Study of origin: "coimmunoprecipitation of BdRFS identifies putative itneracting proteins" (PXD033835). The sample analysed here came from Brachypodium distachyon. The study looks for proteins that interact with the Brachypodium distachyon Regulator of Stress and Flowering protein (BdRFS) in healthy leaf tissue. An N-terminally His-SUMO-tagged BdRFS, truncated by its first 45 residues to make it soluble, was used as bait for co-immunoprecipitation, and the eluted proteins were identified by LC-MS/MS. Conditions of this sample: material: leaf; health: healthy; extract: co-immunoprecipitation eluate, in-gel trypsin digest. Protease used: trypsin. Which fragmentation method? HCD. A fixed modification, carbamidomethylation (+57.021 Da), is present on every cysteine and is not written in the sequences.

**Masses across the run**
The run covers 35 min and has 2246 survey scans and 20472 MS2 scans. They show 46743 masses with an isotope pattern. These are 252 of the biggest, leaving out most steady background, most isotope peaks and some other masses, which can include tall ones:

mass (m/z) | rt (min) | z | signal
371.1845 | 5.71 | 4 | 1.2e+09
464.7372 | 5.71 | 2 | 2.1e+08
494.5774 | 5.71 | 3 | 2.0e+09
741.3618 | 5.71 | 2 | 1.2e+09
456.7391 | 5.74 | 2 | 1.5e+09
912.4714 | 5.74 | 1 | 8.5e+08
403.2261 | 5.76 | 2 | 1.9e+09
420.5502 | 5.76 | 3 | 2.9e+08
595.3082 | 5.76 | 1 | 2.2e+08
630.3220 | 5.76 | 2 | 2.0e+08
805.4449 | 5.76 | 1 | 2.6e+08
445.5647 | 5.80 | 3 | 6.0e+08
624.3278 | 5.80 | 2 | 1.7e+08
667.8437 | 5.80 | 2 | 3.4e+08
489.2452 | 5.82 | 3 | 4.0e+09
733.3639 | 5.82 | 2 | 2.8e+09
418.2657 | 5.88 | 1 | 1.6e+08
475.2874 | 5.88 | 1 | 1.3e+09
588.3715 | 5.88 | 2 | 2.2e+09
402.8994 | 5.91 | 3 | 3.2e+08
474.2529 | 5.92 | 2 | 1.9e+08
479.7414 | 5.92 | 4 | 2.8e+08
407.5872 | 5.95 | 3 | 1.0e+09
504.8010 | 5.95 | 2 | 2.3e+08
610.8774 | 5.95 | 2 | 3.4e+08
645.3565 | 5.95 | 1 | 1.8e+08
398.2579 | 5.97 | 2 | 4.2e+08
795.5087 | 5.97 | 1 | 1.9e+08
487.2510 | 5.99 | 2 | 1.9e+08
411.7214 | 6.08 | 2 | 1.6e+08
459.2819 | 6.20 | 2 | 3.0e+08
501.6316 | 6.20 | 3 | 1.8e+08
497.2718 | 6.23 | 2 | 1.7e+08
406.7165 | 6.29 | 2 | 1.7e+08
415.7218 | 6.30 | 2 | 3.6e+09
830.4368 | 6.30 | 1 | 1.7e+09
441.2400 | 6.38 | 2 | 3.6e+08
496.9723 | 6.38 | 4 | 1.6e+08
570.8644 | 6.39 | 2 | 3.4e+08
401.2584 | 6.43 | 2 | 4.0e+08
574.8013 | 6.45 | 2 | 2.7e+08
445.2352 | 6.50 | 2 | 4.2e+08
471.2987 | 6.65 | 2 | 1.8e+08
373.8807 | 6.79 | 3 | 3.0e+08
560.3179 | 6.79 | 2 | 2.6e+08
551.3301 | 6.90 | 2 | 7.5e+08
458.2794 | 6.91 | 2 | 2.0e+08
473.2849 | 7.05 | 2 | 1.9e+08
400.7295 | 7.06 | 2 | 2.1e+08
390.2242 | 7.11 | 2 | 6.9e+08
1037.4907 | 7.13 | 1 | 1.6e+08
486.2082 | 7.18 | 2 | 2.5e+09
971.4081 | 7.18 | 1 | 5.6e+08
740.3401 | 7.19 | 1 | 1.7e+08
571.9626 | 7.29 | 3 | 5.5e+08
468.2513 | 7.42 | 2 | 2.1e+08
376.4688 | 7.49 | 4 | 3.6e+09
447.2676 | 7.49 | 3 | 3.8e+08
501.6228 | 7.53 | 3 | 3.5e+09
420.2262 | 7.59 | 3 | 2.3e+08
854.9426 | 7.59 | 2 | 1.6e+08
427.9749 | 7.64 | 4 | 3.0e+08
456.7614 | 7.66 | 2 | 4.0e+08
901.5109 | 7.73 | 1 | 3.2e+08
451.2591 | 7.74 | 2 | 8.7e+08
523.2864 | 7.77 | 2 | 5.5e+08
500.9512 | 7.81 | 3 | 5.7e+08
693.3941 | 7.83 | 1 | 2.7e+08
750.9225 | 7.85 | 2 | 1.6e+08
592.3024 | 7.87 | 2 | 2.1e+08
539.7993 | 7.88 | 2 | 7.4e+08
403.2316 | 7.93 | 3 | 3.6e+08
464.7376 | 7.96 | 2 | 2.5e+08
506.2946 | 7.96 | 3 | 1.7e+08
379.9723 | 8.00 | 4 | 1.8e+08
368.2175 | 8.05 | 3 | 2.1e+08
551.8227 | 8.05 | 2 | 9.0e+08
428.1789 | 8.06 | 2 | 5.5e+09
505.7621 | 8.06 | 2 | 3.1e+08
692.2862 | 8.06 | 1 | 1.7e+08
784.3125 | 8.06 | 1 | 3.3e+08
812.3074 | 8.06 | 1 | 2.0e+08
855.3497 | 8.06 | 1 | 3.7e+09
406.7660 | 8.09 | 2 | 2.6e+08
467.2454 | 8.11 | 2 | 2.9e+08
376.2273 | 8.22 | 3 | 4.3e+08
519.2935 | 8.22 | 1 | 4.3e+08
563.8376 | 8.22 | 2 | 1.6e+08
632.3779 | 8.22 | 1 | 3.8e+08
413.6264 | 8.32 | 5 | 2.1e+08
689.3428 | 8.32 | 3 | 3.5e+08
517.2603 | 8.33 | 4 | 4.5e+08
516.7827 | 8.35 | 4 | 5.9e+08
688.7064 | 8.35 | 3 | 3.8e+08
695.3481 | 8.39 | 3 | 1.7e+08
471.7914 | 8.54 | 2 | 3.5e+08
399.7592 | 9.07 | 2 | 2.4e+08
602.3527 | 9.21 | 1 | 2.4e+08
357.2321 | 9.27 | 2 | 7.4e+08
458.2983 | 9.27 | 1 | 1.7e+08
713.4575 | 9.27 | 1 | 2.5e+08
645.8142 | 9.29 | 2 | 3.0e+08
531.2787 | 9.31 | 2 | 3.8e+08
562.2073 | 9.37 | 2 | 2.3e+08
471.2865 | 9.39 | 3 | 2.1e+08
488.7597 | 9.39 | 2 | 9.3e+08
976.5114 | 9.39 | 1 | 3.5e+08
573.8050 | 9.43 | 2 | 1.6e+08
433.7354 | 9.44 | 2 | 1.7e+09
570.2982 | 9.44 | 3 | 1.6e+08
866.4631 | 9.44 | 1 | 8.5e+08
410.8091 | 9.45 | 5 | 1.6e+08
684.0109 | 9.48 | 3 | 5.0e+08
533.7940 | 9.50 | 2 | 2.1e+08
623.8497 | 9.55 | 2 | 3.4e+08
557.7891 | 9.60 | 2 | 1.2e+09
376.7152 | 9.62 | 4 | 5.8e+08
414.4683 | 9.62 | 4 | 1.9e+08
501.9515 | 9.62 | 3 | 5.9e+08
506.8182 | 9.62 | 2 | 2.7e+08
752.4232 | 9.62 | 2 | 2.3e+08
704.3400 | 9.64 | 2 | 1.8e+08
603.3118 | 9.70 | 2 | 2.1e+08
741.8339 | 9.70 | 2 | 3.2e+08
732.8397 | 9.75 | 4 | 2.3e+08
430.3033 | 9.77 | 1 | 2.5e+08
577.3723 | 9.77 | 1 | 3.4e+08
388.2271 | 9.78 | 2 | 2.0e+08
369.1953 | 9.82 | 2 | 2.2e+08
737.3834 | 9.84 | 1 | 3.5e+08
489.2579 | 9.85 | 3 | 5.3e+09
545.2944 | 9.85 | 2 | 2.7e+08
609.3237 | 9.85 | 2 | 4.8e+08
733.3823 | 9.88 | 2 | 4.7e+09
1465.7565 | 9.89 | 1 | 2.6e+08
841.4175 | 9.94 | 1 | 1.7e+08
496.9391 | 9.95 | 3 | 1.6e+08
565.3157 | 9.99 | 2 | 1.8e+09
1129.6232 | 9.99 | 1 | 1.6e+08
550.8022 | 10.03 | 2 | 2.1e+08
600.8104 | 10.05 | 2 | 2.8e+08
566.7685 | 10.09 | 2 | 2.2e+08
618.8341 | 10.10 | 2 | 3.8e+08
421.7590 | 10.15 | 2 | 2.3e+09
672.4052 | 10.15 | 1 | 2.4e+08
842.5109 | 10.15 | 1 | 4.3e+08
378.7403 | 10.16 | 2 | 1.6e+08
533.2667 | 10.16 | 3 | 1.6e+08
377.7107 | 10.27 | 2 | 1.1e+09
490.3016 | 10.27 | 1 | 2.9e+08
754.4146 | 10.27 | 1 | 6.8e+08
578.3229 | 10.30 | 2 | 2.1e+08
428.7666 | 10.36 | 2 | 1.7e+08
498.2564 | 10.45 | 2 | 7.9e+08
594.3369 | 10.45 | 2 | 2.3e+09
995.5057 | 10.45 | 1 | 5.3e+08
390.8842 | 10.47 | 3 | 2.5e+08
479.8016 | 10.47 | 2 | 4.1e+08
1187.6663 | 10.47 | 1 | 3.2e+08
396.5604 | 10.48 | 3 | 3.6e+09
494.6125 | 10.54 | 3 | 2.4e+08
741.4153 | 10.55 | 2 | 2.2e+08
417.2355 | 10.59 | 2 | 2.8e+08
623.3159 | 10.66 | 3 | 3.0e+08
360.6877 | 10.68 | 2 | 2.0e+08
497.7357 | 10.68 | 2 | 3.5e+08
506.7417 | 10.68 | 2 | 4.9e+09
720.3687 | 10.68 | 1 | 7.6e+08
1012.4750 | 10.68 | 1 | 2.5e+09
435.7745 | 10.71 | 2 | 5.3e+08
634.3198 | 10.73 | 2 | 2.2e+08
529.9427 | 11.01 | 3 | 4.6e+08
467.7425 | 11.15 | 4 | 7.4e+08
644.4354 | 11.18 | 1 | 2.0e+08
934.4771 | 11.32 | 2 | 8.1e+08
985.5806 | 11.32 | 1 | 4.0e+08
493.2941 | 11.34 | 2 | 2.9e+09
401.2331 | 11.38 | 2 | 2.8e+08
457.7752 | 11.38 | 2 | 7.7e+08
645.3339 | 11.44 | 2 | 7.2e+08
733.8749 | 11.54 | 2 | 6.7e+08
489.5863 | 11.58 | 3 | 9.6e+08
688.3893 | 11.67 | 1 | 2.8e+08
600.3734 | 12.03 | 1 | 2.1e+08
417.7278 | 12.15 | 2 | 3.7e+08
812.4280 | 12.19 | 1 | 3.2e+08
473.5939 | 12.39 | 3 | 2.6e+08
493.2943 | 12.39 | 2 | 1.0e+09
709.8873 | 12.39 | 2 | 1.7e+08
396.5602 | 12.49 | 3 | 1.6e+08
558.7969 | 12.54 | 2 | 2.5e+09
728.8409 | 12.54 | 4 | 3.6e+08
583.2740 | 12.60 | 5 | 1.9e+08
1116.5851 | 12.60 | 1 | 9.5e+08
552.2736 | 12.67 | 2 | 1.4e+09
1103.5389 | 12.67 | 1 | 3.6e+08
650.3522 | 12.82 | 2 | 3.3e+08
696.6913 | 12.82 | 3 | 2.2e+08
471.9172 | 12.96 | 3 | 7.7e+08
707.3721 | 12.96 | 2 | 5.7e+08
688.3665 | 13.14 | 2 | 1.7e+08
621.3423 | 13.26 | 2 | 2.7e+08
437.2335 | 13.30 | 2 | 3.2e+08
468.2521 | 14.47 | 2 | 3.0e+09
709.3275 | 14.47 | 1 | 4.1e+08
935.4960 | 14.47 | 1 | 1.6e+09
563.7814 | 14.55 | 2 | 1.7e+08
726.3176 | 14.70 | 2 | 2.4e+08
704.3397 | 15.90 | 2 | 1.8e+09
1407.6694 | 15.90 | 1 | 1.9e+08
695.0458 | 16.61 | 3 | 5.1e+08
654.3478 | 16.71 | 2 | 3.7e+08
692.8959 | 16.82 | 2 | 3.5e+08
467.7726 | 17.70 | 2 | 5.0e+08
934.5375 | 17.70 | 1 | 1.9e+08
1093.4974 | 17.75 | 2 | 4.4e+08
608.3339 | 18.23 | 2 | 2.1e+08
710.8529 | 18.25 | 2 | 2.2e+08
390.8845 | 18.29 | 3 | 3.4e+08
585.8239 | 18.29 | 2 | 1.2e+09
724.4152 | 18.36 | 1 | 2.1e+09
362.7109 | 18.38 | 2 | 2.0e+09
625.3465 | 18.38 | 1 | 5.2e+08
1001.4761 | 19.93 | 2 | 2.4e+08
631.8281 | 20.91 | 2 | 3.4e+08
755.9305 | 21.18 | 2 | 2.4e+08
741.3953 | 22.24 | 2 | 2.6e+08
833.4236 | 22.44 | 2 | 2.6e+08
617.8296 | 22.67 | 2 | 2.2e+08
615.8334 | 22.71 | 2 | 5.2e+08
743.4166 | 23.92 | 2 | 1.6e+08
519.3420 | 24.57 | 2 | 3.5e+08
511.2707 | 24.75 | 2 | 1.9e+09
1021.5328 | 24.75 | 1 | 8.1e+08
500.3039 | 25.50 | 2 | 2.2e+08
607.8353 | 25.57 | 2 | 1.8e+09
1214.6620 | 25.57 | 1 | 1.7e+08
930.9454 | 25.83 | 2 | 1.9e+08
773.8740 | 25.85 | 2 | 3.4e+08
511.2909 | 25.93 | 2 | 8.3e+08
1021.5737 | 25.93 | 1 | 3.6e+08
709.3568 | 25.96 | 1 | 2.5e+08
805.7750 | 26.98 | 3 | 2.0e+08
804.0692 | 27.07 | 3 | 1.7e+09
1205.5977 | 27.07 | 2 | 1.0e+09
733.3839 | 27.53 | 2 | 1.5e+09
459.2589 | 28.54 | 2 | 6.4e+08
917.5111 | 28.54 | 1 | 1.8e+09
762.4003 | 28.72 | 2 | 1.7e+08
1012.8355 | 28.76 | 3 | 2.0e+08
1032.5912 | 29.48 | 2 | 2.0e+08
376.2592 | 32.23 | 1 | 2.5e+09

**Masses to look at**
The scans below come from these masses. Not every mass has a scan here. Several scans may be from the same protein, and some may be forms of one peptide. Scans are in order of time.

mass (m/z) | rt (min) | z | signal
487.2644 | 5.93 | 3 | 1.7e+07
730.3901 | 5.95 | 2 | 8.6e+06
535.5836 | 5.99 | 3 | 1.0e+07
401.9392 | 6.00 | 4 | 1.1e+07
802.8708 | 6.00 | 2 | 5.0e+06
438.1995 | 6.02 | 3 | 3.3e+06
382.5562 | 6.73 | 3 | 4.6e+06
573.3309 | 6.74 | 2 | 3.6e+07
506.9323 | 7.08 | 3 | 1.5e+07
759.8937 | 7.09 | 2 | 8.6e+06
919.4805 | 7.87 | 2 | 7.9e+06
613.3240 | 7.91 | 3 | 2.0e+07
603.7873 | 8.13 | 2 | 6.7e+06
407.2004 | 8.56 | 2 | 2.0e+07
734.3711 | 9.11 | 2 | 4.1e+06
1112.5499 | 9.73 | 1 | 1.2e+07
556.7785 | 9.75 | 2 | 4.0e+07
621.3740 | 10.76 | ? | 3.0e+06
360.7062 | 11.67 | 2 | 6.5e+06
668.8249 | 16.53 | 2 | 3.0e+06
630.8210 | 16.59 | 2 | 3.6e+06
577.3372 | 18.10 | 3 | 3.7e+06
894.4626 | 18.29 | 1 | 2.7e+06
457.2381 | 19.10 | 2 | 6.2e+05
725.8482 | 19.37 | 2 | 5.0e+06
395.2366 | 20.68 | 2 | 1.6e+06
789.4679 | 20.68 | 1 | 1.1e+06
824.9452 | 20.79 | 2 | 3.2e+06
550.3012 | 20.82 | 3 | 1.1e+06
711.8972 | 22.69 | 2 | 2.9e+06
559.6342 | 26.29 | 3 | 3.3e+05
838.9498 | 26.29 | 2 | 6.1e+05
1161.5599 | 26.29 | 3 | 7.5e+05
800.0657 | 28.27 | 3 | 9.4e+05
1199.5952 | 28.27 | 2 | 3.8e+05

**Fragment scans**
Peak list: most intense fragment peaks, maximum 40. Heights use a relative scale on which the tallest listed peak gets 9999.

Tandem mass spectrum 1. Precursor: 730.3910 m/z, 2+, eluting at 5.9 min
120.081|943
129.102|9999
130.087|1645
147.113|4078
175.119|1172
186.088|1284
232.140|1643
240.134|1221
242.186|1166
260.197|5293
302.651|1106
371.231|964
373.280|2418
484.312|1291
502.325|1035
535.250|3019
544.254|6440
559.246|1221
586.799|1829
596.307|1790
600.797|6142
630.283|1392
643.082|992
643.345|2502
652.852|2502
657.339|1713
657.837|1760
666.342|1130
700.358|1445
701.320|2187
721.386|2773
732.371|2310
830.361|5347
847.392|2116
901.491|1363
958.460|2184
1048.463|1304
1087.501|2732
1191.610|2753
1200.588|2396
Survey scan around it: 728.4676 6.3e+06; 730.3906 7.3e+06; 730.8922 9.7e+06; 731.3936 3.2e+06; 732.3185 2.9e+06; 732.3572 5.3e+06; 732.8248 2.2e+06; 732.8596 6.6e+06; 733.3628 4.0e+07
Putative IDs:
- ASRDEAAEKEILK, 99%
Protein: Peptidase M16C associated domain-containing protein (LOC100836872, I1IEX5)
Fragment matches: 129.10 -> y1-H2O, 544.25 -> b10^2+, 600.80 -> b11^2+, 830.36 -> b8, 260.20 -> y2, 147.11 -> y1, 535.25 -> b10-H2O^2+, 721.39 -> prec-H2O^2+, 1087.50 -> b10, 373.28 -> y3, 1200.59 -> b11, 701.32 -> b7, 958.46 -> b9, 657.84 -> b12^2+ M+1, 657.34 -> b12^2+, 130.09 -> y1-NH3, 630.28 -> b6, 484.31 -> y4-H2O, 559.25 -> b5, 242.19 -> y2-H2O, 502.33 -> y4, 371.23 -> y6-H2O^2+

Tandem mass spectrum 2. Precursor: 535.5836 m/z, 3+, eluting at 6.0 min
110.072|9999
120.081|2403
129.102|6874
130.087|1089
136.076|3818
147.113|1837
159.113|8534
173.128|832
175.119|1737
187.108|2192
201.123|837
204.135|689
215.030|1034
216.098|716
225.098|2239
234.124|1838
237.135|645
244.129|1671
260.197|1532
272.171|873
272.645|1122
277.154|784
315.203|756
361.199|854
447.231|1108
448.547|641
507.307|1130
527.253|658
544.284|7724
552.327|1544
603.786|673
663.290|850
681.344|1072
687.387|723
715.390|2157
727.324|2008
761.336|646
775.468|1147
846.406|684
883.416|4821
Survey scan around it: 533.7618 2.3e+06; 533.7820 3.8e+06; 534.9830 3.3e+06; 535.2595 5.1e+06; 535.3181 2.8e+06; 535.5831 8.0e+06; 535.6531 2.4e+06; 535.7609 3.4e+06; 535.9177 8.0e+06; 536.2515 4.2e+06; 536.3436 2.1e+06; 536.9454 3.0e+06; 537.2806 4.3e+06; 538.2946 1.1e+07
Putative IDs:
- NFHSQFYHPSNAR, 99%
Protein: Peptidase M16C associated domain-containing protein (LOC100836872, I1IEX5)
Fragment matches: 110.07 -> imm(H), 544.28 -> y5, 136.08 -> imm(Y), 120.08 -> imm(F), 234.12 -> a2, 175.12 -> y1, 272.65 -> y5^2+, 447.23 -> y4, 681.34 -> y6, 603.79 -> y10^2+, 527.25 -> y5-NH3, 761.34 -> b6, 448.55 -> y11^3+

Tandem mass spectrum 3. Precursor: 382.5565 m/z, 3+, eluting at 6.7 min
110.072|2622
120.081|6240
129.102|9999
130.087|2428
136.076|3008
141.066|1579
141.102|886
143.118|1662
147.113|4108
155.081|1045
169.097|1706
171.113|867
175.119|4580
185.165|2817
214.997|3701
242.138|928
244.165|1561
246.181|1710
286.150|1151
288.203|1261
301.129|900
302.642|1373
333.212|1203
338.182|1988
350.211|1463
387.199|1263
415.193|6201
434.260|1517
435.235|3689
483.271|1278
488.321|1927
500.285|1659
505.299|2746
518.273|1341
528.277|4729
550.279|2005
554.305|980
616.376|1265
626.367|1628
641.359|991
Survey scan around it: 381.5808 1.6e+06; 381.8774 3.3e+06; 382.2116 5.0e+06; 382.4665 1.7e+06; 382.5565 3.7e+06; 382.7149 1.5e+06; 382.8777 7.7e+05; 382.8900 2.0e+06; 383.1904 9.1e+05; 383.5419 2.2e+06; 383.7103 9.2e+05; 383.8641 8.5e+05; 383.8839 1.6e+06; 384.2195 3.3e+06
Putative IDs:
- REEILATSVK, 99%
Protein: Peptidase M16C associated domain-containing protein (LOC100836872, I1IEX5)
Fragment matches: 129.10 -> y1-H2O, 415.19 -> b3, 528.28 -> b4, 147.11 -> y1, 505.30 -> y5, 130.09 -> y1-NH3, 246.18 -> y2, 500.29 -> a4, 434.26 -> y4, 387.20 -> a3, 333.21 -> y3, 286.15 -> b2, 641.36 -> b5

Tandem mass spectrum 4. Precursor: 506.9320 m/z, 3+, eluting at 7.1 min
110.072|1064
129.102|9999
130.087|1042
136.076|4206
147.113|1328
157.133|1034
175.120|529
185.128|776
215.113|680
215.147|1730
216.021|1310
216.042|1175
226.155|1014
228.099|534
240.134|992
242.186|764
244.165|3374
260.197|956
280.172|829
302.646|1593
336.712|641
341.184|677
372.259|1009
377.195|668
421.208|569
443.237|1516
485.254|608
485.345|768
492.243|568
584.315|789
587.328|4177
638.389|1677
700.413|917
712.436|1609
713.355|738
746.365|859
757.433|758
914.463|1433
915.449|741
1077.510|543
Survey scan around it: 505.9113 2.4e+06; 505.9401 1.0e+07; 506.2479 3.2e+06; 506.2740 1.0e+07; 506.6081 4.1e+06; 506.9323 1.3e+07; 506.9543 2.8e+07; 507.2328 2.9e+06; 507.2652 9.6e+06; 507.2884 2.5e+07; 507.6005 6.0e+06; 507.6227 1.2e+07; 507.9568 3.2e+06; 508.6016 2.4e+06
Putative IDs:
- IAEKYPAGQEGDLK, 90%
Protein: Peptidase M16C associated domain-containing protein (LOC100836872, I1IEX5)
Fragment matches: 129.10 -> y1-H2O, 136.08 -> imm(Y), 914.46 -> y9, 147.11 -> y1, 130.09 -> y1-NH3, 157.13 -> a2, 260.20 -> y2, 746.37 -> y7, 185.13 -> b2, 242.19 -> y2-H2O, 421.21 -> internal EKY, 492.24 -> internal AEKY, 1077.51 -> y10

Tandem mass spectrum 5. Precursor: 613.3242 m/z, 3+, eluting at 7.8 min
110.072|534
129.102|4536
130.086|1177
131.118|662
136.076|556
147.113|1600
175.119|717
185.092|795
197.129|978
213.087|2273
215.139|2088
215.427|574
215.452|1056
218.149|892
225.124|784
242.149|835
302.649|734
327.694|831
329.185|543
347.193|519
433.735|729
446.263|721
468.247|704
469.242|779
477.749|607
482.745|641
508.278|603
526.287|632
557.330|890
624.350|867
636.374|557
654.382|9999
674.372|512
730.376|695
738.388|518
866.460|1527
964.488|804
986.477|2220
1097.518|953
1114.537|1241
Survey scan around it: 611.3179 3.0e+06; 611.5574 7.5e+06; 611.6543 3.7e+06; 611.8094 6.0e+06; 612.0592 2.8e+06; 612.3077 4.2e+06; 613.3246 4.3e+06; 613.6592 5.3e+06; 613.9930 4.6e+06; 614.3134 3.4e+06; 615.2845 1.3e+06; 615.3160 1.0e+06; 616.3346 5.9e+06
Putative IDs:
- ELKDKQETPDPPEALK, 90%
Protein: Peptidase M16C associated domain-containing protein (LOC100836872, I1IEX5)
Fragment matches: 654.38 -> y6, 129.10 -> y1-H2O, 213.09 -> internal PD, 215.14 -> a2, 147.11 -> y1, 866.46 -> y8, 130.09 -> y1-NH3, 557.33 -> y5, 327.69 -> y6^2+, 185.09 -> internal PD-CO, 225.12 -> b2-H2O, 433.74 -> y8^2+, 468.25 -> b4-H2O, 477.75 -> b8-H2O^2+, 508.28 -> internal PPEAL, 636.37 -> y6-H2O

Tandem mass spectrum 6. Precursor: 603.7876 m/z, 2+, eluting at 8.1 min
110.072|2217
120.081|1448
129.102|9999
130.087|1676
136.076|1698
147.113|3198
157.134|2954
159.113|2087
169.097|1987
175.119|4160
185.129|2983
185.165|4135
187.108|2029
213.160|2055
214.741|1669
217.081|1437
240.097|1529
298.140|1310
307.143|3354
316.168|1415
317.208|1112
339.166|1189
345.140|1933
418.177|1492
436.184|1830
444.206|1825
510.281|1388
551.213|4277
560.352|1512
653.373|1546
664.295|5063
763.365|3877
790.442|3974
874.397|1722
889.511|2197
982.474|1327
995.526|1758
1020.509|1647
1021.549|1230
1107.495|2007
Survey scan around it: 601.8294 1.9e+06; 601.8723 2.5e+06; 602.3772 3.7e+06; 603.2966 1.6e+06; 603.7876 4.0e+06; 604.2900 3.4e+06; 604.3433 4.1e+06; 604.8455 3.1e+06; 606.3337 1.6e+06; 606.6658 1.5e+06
Putative IDs:
- VSEQVIDECK, 99%
Protein: Peptidase M16C associated domain-containing protein (LOC100836872, I1IEX5)
Fragment matches: 129.10 -> y1-H2O, 664.30 -> y5, 551.21 -> y4, 763.37 -> y6, 307.14 -> y2, 147.11 -> y1, 159.11 -> a2, 187.11 -> b2, 1107.50 -> y9, 169.10 -> b2-H2O, 345.14 -> internal SEQ, 436.18 -> y3, 444.21 -> b4, 874.40 -> y7-NH3, 130.09 -> y1-NH3, 418.18 -> y3-H2O, 298.14 -> b3-H2O

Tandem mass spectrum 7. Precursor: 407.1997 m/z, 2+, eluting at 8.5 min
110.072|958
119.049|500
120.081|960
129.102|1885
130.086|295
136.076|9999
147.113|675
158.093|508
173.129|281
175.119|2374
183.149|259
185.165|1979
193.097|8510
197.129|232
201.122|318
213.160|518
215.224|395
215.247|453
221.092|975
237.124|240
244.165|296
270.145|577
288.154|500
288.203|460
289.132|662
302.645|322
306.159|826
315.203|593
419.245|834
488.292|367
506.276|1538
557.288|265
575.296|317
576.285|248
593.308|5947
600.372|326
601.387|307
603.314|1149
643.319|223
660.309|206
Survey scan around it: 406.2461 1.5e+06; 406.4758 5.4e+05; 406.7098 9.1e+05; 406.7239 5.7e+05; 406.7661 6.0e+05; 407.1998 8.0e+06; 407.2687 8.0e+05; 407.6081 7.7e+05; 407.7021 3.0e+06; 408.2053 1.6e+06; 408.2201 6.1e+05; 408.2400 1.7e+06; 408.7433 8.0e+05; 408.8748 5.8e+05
Putative IDs:
- GYSSLMR, 90%
Protein: Peptidase M16C associated domain-containing protein (LOC100836872, I1IEX5)
Fragment matches: 136.08 -> imm(Y), 193.10 -> a2, 593.31 -> y5, 175.12 -> y1, 506.28 -> y4, 221.09 -> b2, 419.25 -> y3, 306.16 -> y2, 289.13 -> y2-NH3, 158.09 -> y1-NH3, 288.15 -> y5-H2O^2+, 201.12 -> internal SL, 575.30 -> y5-H2O, 173.13 -> internal SL-CO, 576.29 -> y5-NH3

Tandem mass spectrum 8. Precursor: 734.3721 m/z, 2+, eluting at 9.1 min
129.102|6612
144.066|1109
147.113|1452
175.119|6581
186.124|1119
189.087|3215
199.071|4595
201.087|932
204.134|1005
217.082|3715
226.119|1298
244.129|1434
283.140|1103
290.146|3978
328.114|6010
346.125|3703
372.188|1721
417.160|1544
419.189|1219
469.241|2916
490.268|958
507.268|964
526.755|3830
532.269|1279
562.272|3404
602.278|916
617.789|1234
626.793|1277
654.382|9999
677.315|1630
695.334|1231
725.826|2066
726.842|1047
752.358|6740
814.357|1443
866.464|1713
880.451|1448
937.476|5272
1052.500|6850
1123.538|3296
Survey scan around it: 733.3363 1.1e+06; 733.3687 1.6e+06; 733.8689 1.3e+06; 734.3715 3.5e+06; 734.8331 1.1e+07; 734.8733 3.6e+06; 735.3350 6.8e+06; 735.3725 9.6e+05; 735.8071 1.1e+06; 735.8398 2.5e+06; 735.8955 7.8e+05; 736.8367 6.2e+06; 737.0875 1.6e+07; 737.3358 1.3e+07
Against scan 5, the neutral mass is about 370.22 Da lighter. The peaks in common include that scan's y1, y6 and y8.
Putative IDs:
- DKQETPDPPEALK, 90%
Protein: Peptidase M16C associated domain-containing protein (LOC100836872, I1IEX5)
Fragment matches: 654.38 -> y6, 129.10 -> y1-H2O, 372.19 -> b3, 866.46 -> y8, 147.11 -> y1, 814.36 -> b7, 244.13 -> b2, 226.12 -> b2-H2O, 602.28 -> b5

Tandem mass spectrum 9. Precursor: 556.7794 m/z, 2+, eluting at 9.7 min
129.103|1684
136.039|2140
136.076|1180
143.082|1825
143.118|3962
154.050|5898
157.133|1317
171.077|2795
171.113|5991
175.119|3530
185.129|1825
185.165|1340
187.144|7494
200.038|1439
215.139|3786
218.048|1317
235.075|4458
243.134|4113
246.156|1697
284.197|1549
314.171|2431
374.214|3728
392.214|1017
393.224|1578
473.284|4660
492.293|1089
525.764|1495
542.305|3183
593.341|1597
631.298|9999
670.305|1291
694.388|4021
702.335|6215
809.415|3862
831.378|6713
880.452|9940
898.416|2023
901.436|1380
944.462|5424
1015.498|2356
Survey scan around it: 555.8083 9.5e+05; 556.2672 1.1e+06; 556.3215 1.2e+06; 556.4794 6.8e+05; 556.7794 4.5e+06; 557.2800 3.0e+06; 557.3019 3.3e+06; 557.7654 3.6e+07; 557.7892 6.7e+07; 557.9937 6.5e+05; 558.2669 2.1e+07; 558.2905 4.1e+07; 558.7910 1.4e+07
Putative IDs:
- TLEVYDGTSK, 90%
Protein: Peptidase M16C associated domain-containing protein (LOC100836872, I1IEX5)
Fragment matches: 187.14 -> a2, 215.14 -> b2, 898.42 -> y8, 129.10 -> y1-H2O, 670.31 -> y6, 136.08 -> imm(Y), 392.21 -> y4

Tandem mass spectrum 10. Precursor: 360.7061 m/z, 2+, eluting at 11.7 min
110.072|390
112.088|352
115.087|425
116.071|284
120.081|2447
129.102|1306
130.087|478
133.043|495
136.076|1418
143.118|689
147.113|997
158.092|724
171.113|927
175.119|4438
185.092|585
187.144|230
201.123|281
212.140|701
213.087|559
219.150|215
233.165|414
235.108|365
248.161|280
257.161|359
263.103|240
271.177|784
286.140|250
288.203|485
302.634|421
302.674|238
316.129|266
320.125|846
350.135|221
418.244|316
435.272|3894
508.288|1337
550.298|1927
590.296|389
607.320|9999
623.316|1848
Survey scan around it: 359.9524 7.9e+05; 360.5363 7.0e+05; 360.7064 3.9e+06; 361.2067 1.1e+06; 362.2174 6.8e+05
Putative IDs: no peptide assigned

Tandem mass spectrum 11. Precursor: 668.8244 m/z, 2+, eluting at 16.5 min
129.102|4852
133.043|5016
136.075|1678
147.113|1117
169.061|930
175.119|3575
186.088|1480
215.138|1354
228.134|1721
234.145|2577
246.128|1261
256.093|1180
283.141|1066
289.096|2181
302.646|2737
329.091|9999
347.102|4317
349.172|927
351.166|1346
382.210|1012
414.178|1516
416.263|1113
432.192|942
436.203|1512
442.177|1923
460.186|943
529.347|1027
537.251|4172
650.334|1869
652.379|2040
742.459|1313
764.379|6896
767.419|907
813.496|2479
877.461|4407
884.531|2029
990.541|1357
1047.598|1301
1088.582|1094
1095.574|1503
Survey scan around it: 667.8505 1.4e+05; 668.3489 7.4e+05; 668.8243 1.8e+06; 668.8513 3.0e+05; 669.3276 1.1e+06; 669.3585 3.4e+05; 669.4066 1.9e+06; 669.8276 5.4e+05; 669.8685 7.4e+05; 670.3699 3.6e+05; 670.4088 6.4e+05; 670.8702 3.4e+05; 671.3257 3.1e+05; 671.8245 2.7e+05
Putative IDs:
- EGCLINITSDSK, 99%
Protein: Peptidase M16C associated domain-containing protein (LOC100836872, I1IEX5)
Fragment matches: 329.09 -> b3-H2O, 764.38 -> y7, 133.04 -> imm(C(cam)), 129.10 -> y1-H2O, 877.46 -> y8, 347.10 -> b3, 537.25 -> y5, 234.15 -> y2, 442.18 -> b4-H2O, 650.33 -> y6, 228.13 -> internal IN, 436.20 -> y4, 990.54 -> y9, 215.14 -> internal IT, 147.11 -> y1, 460.19 -> b4, 432.19 -> a4, 169.06 -> b2-H2O, 349.17 -> y3

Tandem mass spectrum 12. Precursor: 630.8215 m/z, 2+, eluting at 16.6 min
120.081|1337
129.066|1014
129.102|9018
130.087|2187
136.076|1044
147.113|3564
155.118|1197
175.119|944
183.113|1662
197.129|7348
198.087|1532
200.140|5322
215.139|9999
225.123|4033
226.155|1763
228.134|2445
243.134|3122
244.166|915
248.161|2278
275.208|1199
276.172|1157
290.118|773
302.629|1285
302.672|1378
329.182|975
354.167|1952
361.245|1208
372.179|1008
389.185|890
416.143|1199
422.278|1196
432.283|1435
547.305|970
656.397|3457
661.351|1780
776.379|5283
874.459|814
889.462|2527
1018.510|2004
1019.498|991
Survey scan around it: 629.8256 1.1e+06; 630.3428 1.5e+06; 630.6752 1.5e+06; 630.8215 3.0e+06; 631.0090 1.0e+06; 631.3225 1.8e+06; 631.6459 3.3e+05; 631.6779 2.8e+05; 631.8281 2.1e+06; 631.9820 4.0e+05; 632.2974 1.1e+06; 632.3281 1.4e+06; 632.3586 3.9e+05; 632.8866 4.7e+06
Putative IDs:
- ELEIDNDALTK, 99%
Protein: Peptidase M16C associated domain-containing protein (LOC100836872, I1IEX5)
Fragment matches: 215.14 -> a2, 129.10 -> y1-H2O, 776.38 -> y7, 225.12 -> b2-H2O, 147.11 -> y1, 243.13 -> b2, 889.46 -> y8, 248.16 -> y2, 130.09 -> y1-NH3, 1018.51 -> y9, 354.17 -> b3-H2O, 661.35 -> y6, 432.28 -> y4, 361.25 -> y3, 416.14 -> internal DNDA, 372.18 -> b3, 547.31 -> y5

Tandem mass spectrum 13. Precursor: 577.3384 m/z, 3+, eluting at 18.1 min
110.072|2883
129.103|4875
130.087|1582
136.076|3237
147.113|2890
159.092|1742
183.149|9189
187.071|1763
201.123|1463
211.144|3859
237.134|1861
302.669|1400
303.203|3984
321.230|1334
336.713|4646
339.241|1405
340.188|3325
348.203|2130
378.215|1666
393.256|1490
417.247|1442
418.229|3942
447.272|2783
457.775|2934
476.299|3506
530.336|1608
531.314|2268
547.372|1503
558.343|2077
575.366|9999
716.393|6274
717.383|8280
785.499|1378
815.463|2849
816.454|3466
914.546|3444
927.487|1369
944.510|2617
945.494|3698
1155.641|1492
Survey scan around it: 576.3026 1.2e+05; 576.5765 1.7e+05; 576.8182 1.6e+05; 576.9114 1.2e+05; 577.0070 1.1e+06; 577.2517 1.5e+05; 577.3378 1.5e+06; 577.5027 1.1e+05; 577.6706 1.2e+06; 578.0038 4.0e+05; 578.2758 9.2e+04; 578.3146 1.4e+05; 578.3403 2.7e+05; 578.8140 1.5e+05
Putative IDs:
- KPIHVPIEVGEIN(+0.98)GVK, 80%
- KPIHVPIEVGEINGVK as its M+1 isotope, 10%
The extra dalton could be deamidation or an isotope peak.
Protein: Peptidase M16C associated domain-containing protein (LOC100836872, I1IEX5)
Fragment matches for the leading candidate: 575.37 -> b5, 183.15 -> internal PI-CO, 717.38 -> y7, 129.10 -> y1-H2O, 336.71 -> b6^2+, 303.20 -> y3, 418.23 -> y4, 211.14 -> internal PI, 945.49 -> y9, 476.30 -> b4, 816.45 -> y8, 914.55 -> b8, 340.19 -> internal PIE, 457.78 -> b8^2+, 147.11 -> y1, 110.07 -> imm(H), 447.27 -> internal PIHV, 531.31 -> y5, 348.20 -> internal PIH, 558.34 -> b5-NH3, 237.13 -> internal HV, 187.07 -> internal GE, 130.09 -> y1-NH3, 547.37 -> a5, 1155.64 -> y11, 393.26 -> b7^2+, 339.24 -> b3, 785.50 -> b7, 927.49 -> y9-H2O, 321.23 -> b3-H2O

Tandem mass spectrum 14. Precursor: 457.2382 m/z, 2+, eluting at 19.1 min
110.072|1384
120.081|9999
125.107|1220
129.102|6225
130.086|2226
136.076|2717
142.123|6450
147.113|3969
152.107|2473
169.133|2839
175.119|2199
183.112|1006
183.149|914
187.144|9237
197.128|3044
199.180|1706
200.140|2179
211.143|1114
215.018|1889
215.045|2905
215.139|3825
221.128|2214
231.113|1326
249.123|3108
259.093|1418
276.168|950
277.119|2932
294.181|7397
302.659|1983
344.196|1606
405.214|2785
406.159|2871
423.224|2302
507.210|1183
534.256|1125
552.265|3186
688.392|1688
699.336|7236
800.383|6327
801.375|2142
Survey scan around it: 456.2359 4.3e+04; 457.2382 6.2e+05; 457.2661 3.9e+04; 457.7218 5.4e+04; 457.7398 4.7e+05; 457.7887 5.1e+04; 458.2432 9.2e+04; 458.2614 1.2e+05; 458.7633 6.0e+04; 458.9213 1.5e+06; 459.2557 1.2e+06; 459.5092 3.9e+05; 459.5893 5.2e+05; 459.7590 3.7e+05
Putative IDs:
- LTFEEFK, 99%
Protein: Peptidase M16C associated domain-containing protein (LOC100836872, I1IEX5)
Fragment matches: 120.08 -> imm(F), 187.14 -> a2, 294.18 -> y2, 699.34 -> y5, 800.38 -> y6, 129.10 -> y1-H2O, 147.11 -> y1, 215.14 -> b2, 552.27 -> y4, 249.12 -> internal TF, 197.13 -> b2-H2O, 277.12 -> internal FE, 406.16 -> internal FEE, 405.21 -> y3-H2O, 423.22 -> y3, 130.09 -> y1-NH3, 221.13 -> internal TF-CO, 344.20 -> b3-H2O, 259.09 -> internal EE, 231.11 -> internal TF-H2O, 507.21 -> internal TFEE, 534.26 -> y4-H2O, 276.17 -> y2-H2O

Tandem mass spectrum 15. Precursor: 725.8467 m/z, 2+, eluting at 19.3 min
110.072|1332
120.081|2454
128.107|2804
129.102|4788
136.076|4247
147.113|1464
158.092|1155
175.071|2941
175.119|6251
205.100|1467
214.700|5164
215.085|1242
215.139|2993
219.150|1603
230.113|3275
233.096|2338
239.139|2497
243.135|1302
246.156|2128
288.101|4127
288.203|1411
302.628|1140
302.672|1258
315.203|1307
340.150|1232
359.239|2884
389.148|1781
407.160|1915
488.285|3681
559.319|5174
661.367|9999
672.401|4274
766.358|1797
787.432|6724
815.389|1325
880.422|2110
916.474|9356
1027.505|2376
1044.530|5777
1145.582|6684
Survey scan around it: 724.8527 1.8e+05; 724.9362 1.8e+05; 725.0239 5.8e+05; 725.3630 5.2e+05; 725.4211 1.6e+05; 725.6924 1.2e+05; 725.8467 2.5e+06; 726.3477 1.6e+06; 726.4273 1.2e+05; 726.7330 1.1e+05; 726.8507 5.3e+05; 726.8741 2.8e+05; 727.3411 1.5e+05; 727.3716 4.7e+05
Putative IDs:
- SSMTQEDLAELAR, 99%
Protein: Peptidase M16C associated domain-containing protein (LOC100836872, I1IEX5)
Fragment matches: 916.47 -> y8, 787.43 -> y7, 1145.58 -> y10, 175.12 -> y1, 1044.53 -> y9, 559.32 -> y5, 672.40 -> y6, 288.10 -> b3-H2O, 488.29 -> y4, 230.11 -> internal TQ, 215.14 -> internal EL-CO, 175.07 -> b2, 359.24 -> y3, 1027.51 -> y9-NH3, 233.10 -> internal MT, 246.16 -> y2, 407.16 -> b4, 389.15 -> b4-H2O, 205.10 -> internal MT-CO, 243.14 -> internal EL, 215.09 -> internal MT-H2O, 158.09 -> y1-NH3

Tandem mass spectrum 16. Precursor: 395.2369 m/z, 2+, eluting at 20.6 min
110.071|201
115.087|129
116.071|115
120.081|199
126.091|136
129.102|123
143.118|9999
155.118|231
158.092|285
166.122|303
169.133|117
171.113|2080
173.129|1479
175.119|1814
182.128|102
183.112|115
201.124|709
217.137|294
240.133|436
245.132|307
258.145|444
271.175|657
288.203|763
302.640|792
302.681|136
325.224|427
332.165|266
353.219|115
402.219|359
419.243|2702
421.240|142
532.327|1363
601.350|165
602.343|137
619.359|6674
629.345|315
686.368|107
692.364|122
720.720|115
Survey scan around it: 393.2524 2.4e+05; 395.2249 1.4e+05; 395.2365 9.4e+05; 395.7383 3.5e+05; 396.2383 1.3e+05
Putative IDs:
- GLSLMLR, 85%
Protein: Peptidase M16C associated domain-containing protein (LOC100836872, I1IEX5)
Fragment matches: 143.12 -> a2, 619.36 -> y5, 419.24 -> y3, 171.11 -> b2, 175.12 -> y1, 173.13 -> internal LS-CO, 532.33 -> y4, 288.20 -> y2, 201.12 -> internal LS, 271.18 -> y2-NH3, 258.15 -> b3, 240.13 -> b3-H2O, 402.22 -> y3-NH3, 245.13 -> internal LM, 217.14 -> internal LM-CO, 158.09 -> y1-NH3, 332.17 -> internal SLM, 601.35 -> y5-H2O, 353.22 -> b4-H2O, 183.11 -> internal LS-H2O

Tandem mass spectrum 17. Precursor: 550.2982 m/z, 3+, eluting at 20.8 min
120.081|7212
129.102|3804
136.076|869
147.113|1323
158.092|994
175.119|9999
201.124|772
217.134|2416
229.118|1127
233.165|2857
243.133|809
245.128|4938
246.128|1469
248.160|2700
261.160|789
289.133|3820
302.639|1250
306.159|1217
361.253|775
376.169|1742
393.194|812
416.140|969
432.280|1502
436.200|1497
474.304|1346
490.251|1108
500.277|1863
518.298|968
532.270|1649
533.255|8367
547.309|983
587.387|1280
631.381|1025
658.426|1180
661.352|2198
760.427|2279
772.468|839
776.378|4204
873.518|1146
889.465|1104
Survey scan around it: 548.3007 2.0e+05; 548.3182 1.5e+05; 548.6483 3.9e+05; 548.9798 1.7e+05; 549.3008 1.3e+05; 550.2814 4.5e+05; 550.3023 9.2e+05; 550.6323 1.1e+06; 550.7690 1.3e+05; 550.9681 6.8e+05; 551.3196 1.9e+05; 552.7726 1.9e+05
Against scan 12, the neutral mass is about 388.24 Da heavier. The peaks in common include scan 12's y1, y2, y4, y5, y6, y7 and y8. Moved by the same mass: scan 12's b2 to 631.38 (b5 here), b3 to 760.43 (b6 here).
Putative IDs:
- FLKELEIDNDALTK, 99%
Protein: Peptidase M16C associated domain-containing protein (LOC100836872, I1IEX5)
Fragment matches: 120.08 -> imm(F), 776.38 -> y7, 129.10 -> y1-H2O, 233.17 -> a2, 248.16 -> y2, 760.43 -> b6, 661.35 -> y6, 432.28 -> y4, 147.11 -> y1, 889.47 -> y8, 631.38 -> b5, 547.31 -> y5, 416.14 -> internal DNDA, 518.30 -> b4, 261.16 -> b2

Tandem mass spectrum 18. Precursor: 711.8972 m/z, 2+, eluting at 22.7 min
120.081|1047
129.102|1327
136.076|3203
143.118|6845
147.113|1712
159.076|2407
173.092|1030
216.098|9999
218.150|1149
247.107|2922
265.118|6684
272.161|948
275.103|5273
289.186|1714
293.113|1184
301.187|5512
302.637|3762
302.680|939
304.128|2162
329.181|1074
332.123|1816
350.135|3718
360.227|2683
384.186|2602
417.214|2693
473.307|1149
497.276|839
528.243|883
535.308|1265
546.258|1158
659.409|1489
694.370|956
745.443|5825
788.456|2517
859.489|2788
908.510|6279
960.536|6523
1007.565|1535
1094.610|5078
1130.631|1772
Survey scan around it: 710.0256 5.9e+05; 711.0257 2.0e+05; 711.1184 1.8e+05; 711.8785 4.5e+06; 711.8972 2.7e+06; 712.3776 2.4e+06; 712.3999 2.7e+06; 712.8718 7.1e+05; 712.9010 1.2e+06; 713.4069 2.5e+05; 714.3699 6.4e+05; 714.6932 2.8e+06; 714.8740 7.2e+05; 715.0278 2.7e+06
Putative IDs:
- TGGISVYPLTSSIK, 99%
Protein: Peptidase M16C associated domain-containing protein (LOC100836872, I1IEX5)
Fragment matches: 216.10 -> b3, 908.51 -> y8, 745.44 -> y7, 301.19 -> a4, 1094.61 -> y10, 136.08 -> imm(Y), 159.08 -> b2, 147.11 -> y1, 129.10 -> y1-H2O, 535.31 -> y5, 329.18 -> b4, 497.28 -> b6-H2O

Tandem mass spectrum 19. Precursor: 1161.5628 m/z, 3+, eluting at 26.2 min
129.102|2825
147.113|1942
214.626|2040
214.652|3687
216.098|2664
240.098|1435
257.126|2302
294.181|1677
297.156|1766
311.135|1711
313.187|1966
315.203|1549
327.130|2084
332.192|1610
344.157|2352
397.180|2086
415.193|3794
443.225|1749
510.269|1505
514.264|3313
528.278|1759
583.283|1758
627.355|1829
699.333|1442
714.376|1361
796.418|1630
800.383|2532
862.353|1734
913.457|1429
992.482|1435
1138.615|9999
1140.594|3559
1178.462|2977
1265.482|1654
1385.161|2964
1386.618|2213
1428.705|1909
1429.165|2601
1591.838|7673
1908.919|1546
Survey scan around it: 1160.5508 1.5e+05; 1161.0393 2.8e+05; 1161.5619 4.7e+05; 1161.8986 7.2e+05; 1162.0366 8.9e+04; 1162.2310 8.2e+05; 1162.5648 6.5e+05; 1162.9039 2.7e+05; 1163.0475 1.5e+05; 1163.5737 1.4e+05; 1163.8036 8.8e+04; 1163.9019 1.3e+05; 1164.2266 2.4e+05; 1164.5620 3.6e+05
Compared with scan 14, this peptide measures about 2569.20 Da heavier. Shared peaks include scan 14's y1, y2, y5 and y6.
Putative IDs:
- VSQQALSPDNTYGVDSGGDPNEIPKLTFEEFK, 90%
Protein: Peptidase M16C associated domain-containing protein (LOC100836872, I1IEX5)
Fragment matches: 1138.62 -> y9, 1591.84 -> y13, 415.19 -> internal SQQA, 514.26 -> b5, 1385.16 -> y25^2+, 129.10 -> y1-H2O, 216.10 -> internal SQ, 800.38 -> y6, 344.16 -> internal SQQ, 257.13 -> internal QQ, 327.13 -> internal PDN, 313.19 -> internal QAL, 147.11 -> y1, 627.36 -> b6, 297.16 -> b3-H2O, 443.23 -> b4, 294.18 -> y2, 796.42 -> y13^2+, 699.33 -> y5, 913.46 -> y7, 714.38 -> b7

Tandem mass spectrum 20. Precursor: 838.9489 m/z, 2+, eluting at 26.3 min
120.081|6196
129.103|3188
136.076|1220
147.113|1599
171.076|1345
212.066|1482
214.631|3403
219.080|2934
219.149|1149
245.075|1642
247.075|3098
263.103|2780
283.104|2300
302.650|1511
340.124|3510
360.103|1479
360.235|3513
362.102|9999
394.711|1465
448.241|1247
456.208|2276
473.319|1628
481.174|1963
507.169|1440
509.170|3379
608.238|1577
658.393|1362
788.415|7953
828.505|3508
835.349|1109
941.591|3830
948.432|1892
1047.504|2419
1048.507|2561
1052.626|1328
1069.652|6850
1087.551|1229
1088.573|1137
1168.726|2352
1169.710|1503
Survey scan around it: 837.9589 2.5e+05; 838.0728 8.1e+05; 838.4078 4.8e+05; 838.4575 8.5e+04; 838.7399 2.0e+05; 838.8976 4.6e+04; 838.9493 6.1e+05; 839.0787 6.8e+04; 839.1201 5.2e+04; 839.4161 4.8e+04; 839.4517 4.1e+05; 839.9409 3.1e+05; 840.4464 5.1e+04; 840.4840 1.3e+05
Putative IDs:
- DMDFVQLNQLIGRK, 99%
Protein: Peptidase M16C associated domain-containing protein (LOC100836872, I1IEX5)
Fragment matches: 362.10 -> b3, 1069.65 -> y9, 120.08 -> imm(F), 941.59 -> y8, 360.24 -> y3, 828.51 -> y7, 509.17 -> b4, 129.10 -> y1-H2O, 247.08 -> b2, 219.08 -> a2, 263.10 -> internal DF, 1168.73 -> y10, 481.17 -> a4, 473.32 -> y4, 147.11 -> y1, 608.24 -> b5, 658.39 -> y11^2+, 1052.63 -> y9-NH3

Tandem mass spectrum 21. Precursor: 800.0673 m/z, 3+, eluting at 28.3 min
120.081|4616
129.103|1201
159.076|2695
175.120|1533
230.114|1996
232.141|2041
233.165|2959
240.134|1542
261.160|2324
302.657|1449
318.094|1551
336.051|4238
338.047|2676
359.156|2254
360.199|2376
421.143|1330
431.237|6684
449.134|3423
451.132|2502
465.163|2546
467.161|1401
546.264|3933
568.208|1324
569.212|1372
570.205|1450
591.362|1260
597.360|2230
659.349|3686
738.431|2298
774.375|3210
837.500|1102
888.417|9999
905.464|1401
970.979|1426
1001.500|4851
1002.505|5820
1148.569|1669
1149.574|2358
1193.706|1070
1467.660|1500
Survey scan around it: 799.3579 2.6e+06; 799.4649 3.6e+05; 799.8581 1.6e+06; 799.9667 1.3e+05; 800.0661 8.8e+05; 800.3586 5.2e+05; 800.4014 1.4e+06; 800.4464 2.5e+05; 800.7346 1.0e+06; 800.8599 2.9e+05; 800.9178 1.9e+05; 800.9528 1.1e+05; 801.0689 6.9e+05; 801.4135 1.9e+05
Putative IDs:
- TGAEVMSVANDDENKVFGIVFR, 90%
Protein: Peptidase M16C associated domain-containing protein (LOC100836872, I1IEX5)
Fragment matches: 120.08 -> imm(F), 159.08 -> b2, 738.43 -> y6, 359.16 -> b4, 230.11 -> b3, 175.12 -> y1, 970.98 -> y17^2+, 905.46 -> y16^2+, 591.36 -> y5, 837.50 -> y7

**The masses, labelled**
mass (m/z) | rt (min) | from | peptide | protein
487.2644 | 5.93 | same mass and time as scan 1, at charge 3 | ASRDEAAEKEILK | Peptidase M16C associated domain-containing protein (I1IEX5)
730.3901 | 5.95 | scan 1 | ASRDEAAEKEILK | Peptidase M16C associated domain-containing protein (I1IEX5)
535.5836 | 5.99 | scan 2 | NFHSQFYHPSNAR | Peptidase M16C associated domain-containing protein (I1IEX5)
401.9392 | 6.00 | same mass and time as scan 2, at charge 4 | NFHSQFYHPSNAR | Peptidase M16C associated domain-containing protein (I1IEX5)
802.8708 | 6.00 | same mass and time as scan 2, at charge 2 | NFHSQFYHPSNAR | Peptidase M16C associated domain-containing protein (I1IEX5)
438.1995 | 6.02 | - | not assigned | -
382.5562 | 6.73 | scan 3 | REEILATSVK | Peptidase M16C associated domain-containing protein (I1IEX5)
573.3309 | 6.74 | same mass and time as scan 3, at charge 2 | REEILATSVK | Peptidase M16C associated domain-containing protein (I1IEX5)
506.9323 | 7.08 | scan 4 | IAEKYPAGQEGDLK | Peptidase M16C associated domain-containing protein (I1IEX5)
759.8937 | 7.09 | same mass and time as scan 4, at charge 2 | IAEKYPAGQEGDLK | Peptidase M16C associated domain-containing protein (I1IEX5)
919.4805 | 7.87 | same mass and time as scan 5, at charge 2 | ELKDKQETPDPPEALK | Peptidase M16C associated domain-containing protein (I1IEX5)
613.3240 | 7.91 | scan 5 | ELKDKQETPDPPEALK | Peptidase M16C associated domain-containing protein (I1IEX5)
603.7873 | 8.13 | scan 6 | VSEQVIDECK | Peptidase M16C associated domain-containing protein (I1IEX5)
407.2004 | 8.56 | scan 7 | GYSSLMR | Peptidase M16C associated domain-containing protein (I1IEX5)
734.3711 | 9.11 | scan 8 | DKQETPDPPEALK | Peptidase M16C associated domain-containing protein (I1IEX5)
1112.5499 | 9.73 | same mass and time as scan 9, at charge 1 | TLEVYDGTSK | Peptidase M16C associated domain-containing protein (I1IEX5)
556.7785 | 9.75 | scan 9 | TLEVYDGTSK | Peptidase M16C associated domain-containing protein (I1IEX5)
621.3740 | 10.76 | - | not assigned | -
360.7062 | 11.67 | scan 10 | not assigned | -
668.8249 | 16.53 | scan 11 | EGCLINITSDSK | Peptidase M16C associated domain-containing protein (I1IEX5)
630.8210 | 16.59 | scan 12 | ELEIDNDALTK | Peptidase M16C associated domain-containing protein (I1IEX5)
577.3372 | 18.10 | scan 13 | KPIHVPIEVGEIN(+0.98)GVK (uncertain) | Peptidase M16C associated domain-containing protein (I1IEX5)
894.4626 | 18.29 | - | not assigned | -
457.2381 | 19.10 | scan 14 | LTFEEFK | Peptidase M16C associated domain-containing protein (I1IEX5)
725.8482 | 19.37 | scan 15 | SSMTQEDLAELAR | Peptidase M16C associated domain-containing protein (I1IEX5)
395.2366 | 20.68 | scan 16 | GLSLMLR | Peptidase M16C associated domain-containing protein (I1IEX5)
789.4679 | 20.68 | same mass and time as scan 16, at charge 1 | GLSLMLR | Peptidase M16C associated domain-containing protein (I1IEX5)
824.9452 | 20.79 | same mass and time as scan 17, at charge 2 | FLKELEIDNDALTK | Peptidase M16C associated domain-containing protein (I1IEX5)
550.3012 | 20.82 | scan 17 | FLKELEIDNDALTK | Peptidase M16C associated domain-containing protein (I1IEX5)
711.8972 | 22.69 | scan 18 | TGGISVYPLTSSIK | Peptidase M16C associated domain-containing protein (I1IEX5)
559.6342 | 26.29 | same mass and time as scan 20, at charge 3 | DMDFVQLNQLIGRK | Peptidase M16C associated domain-containing protein (I1IEX5)
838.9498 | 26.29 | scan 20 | DMDFVQLNQLIGRK | Peptidase M16C associated domain-containing protein (I1IEX5)
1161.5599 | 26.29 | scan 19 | VSQQALSPDNTYGVDSGGDPNEIPKLTFEEFK | Peptidase M16C associated domain-containing protein (I1IEX5)
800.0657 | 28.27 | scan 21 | TGAEVMSVANDDENKVFGIVFR | Peptidase M16C associated domain-containing protein (I1IEX5)
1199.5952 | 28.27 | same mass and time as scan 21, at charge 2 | TGAEVMSVANDDENKVFGIVFR | Peptidase M16C associated domain-containing protein (I1IEX5)

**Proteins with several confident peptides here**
- Scans 1, 2, 3, 4, 5, 6, 7, 8, 9, 11, 12, 13, 14, 15, 16, 17, 18, 19, 20 and 21: 20 peptides of Peptidase M16C associated domain-containing protein (LOC100836872, I1IEX5). These scans cover residues 113-122, 133-154, 280-324, 370-383, 507-513, 576-588, 592-604, 608-623, 636-651, 696-723, 844-855, 968-991, 1010-1016 and 1030-1039 of its 1083 residues.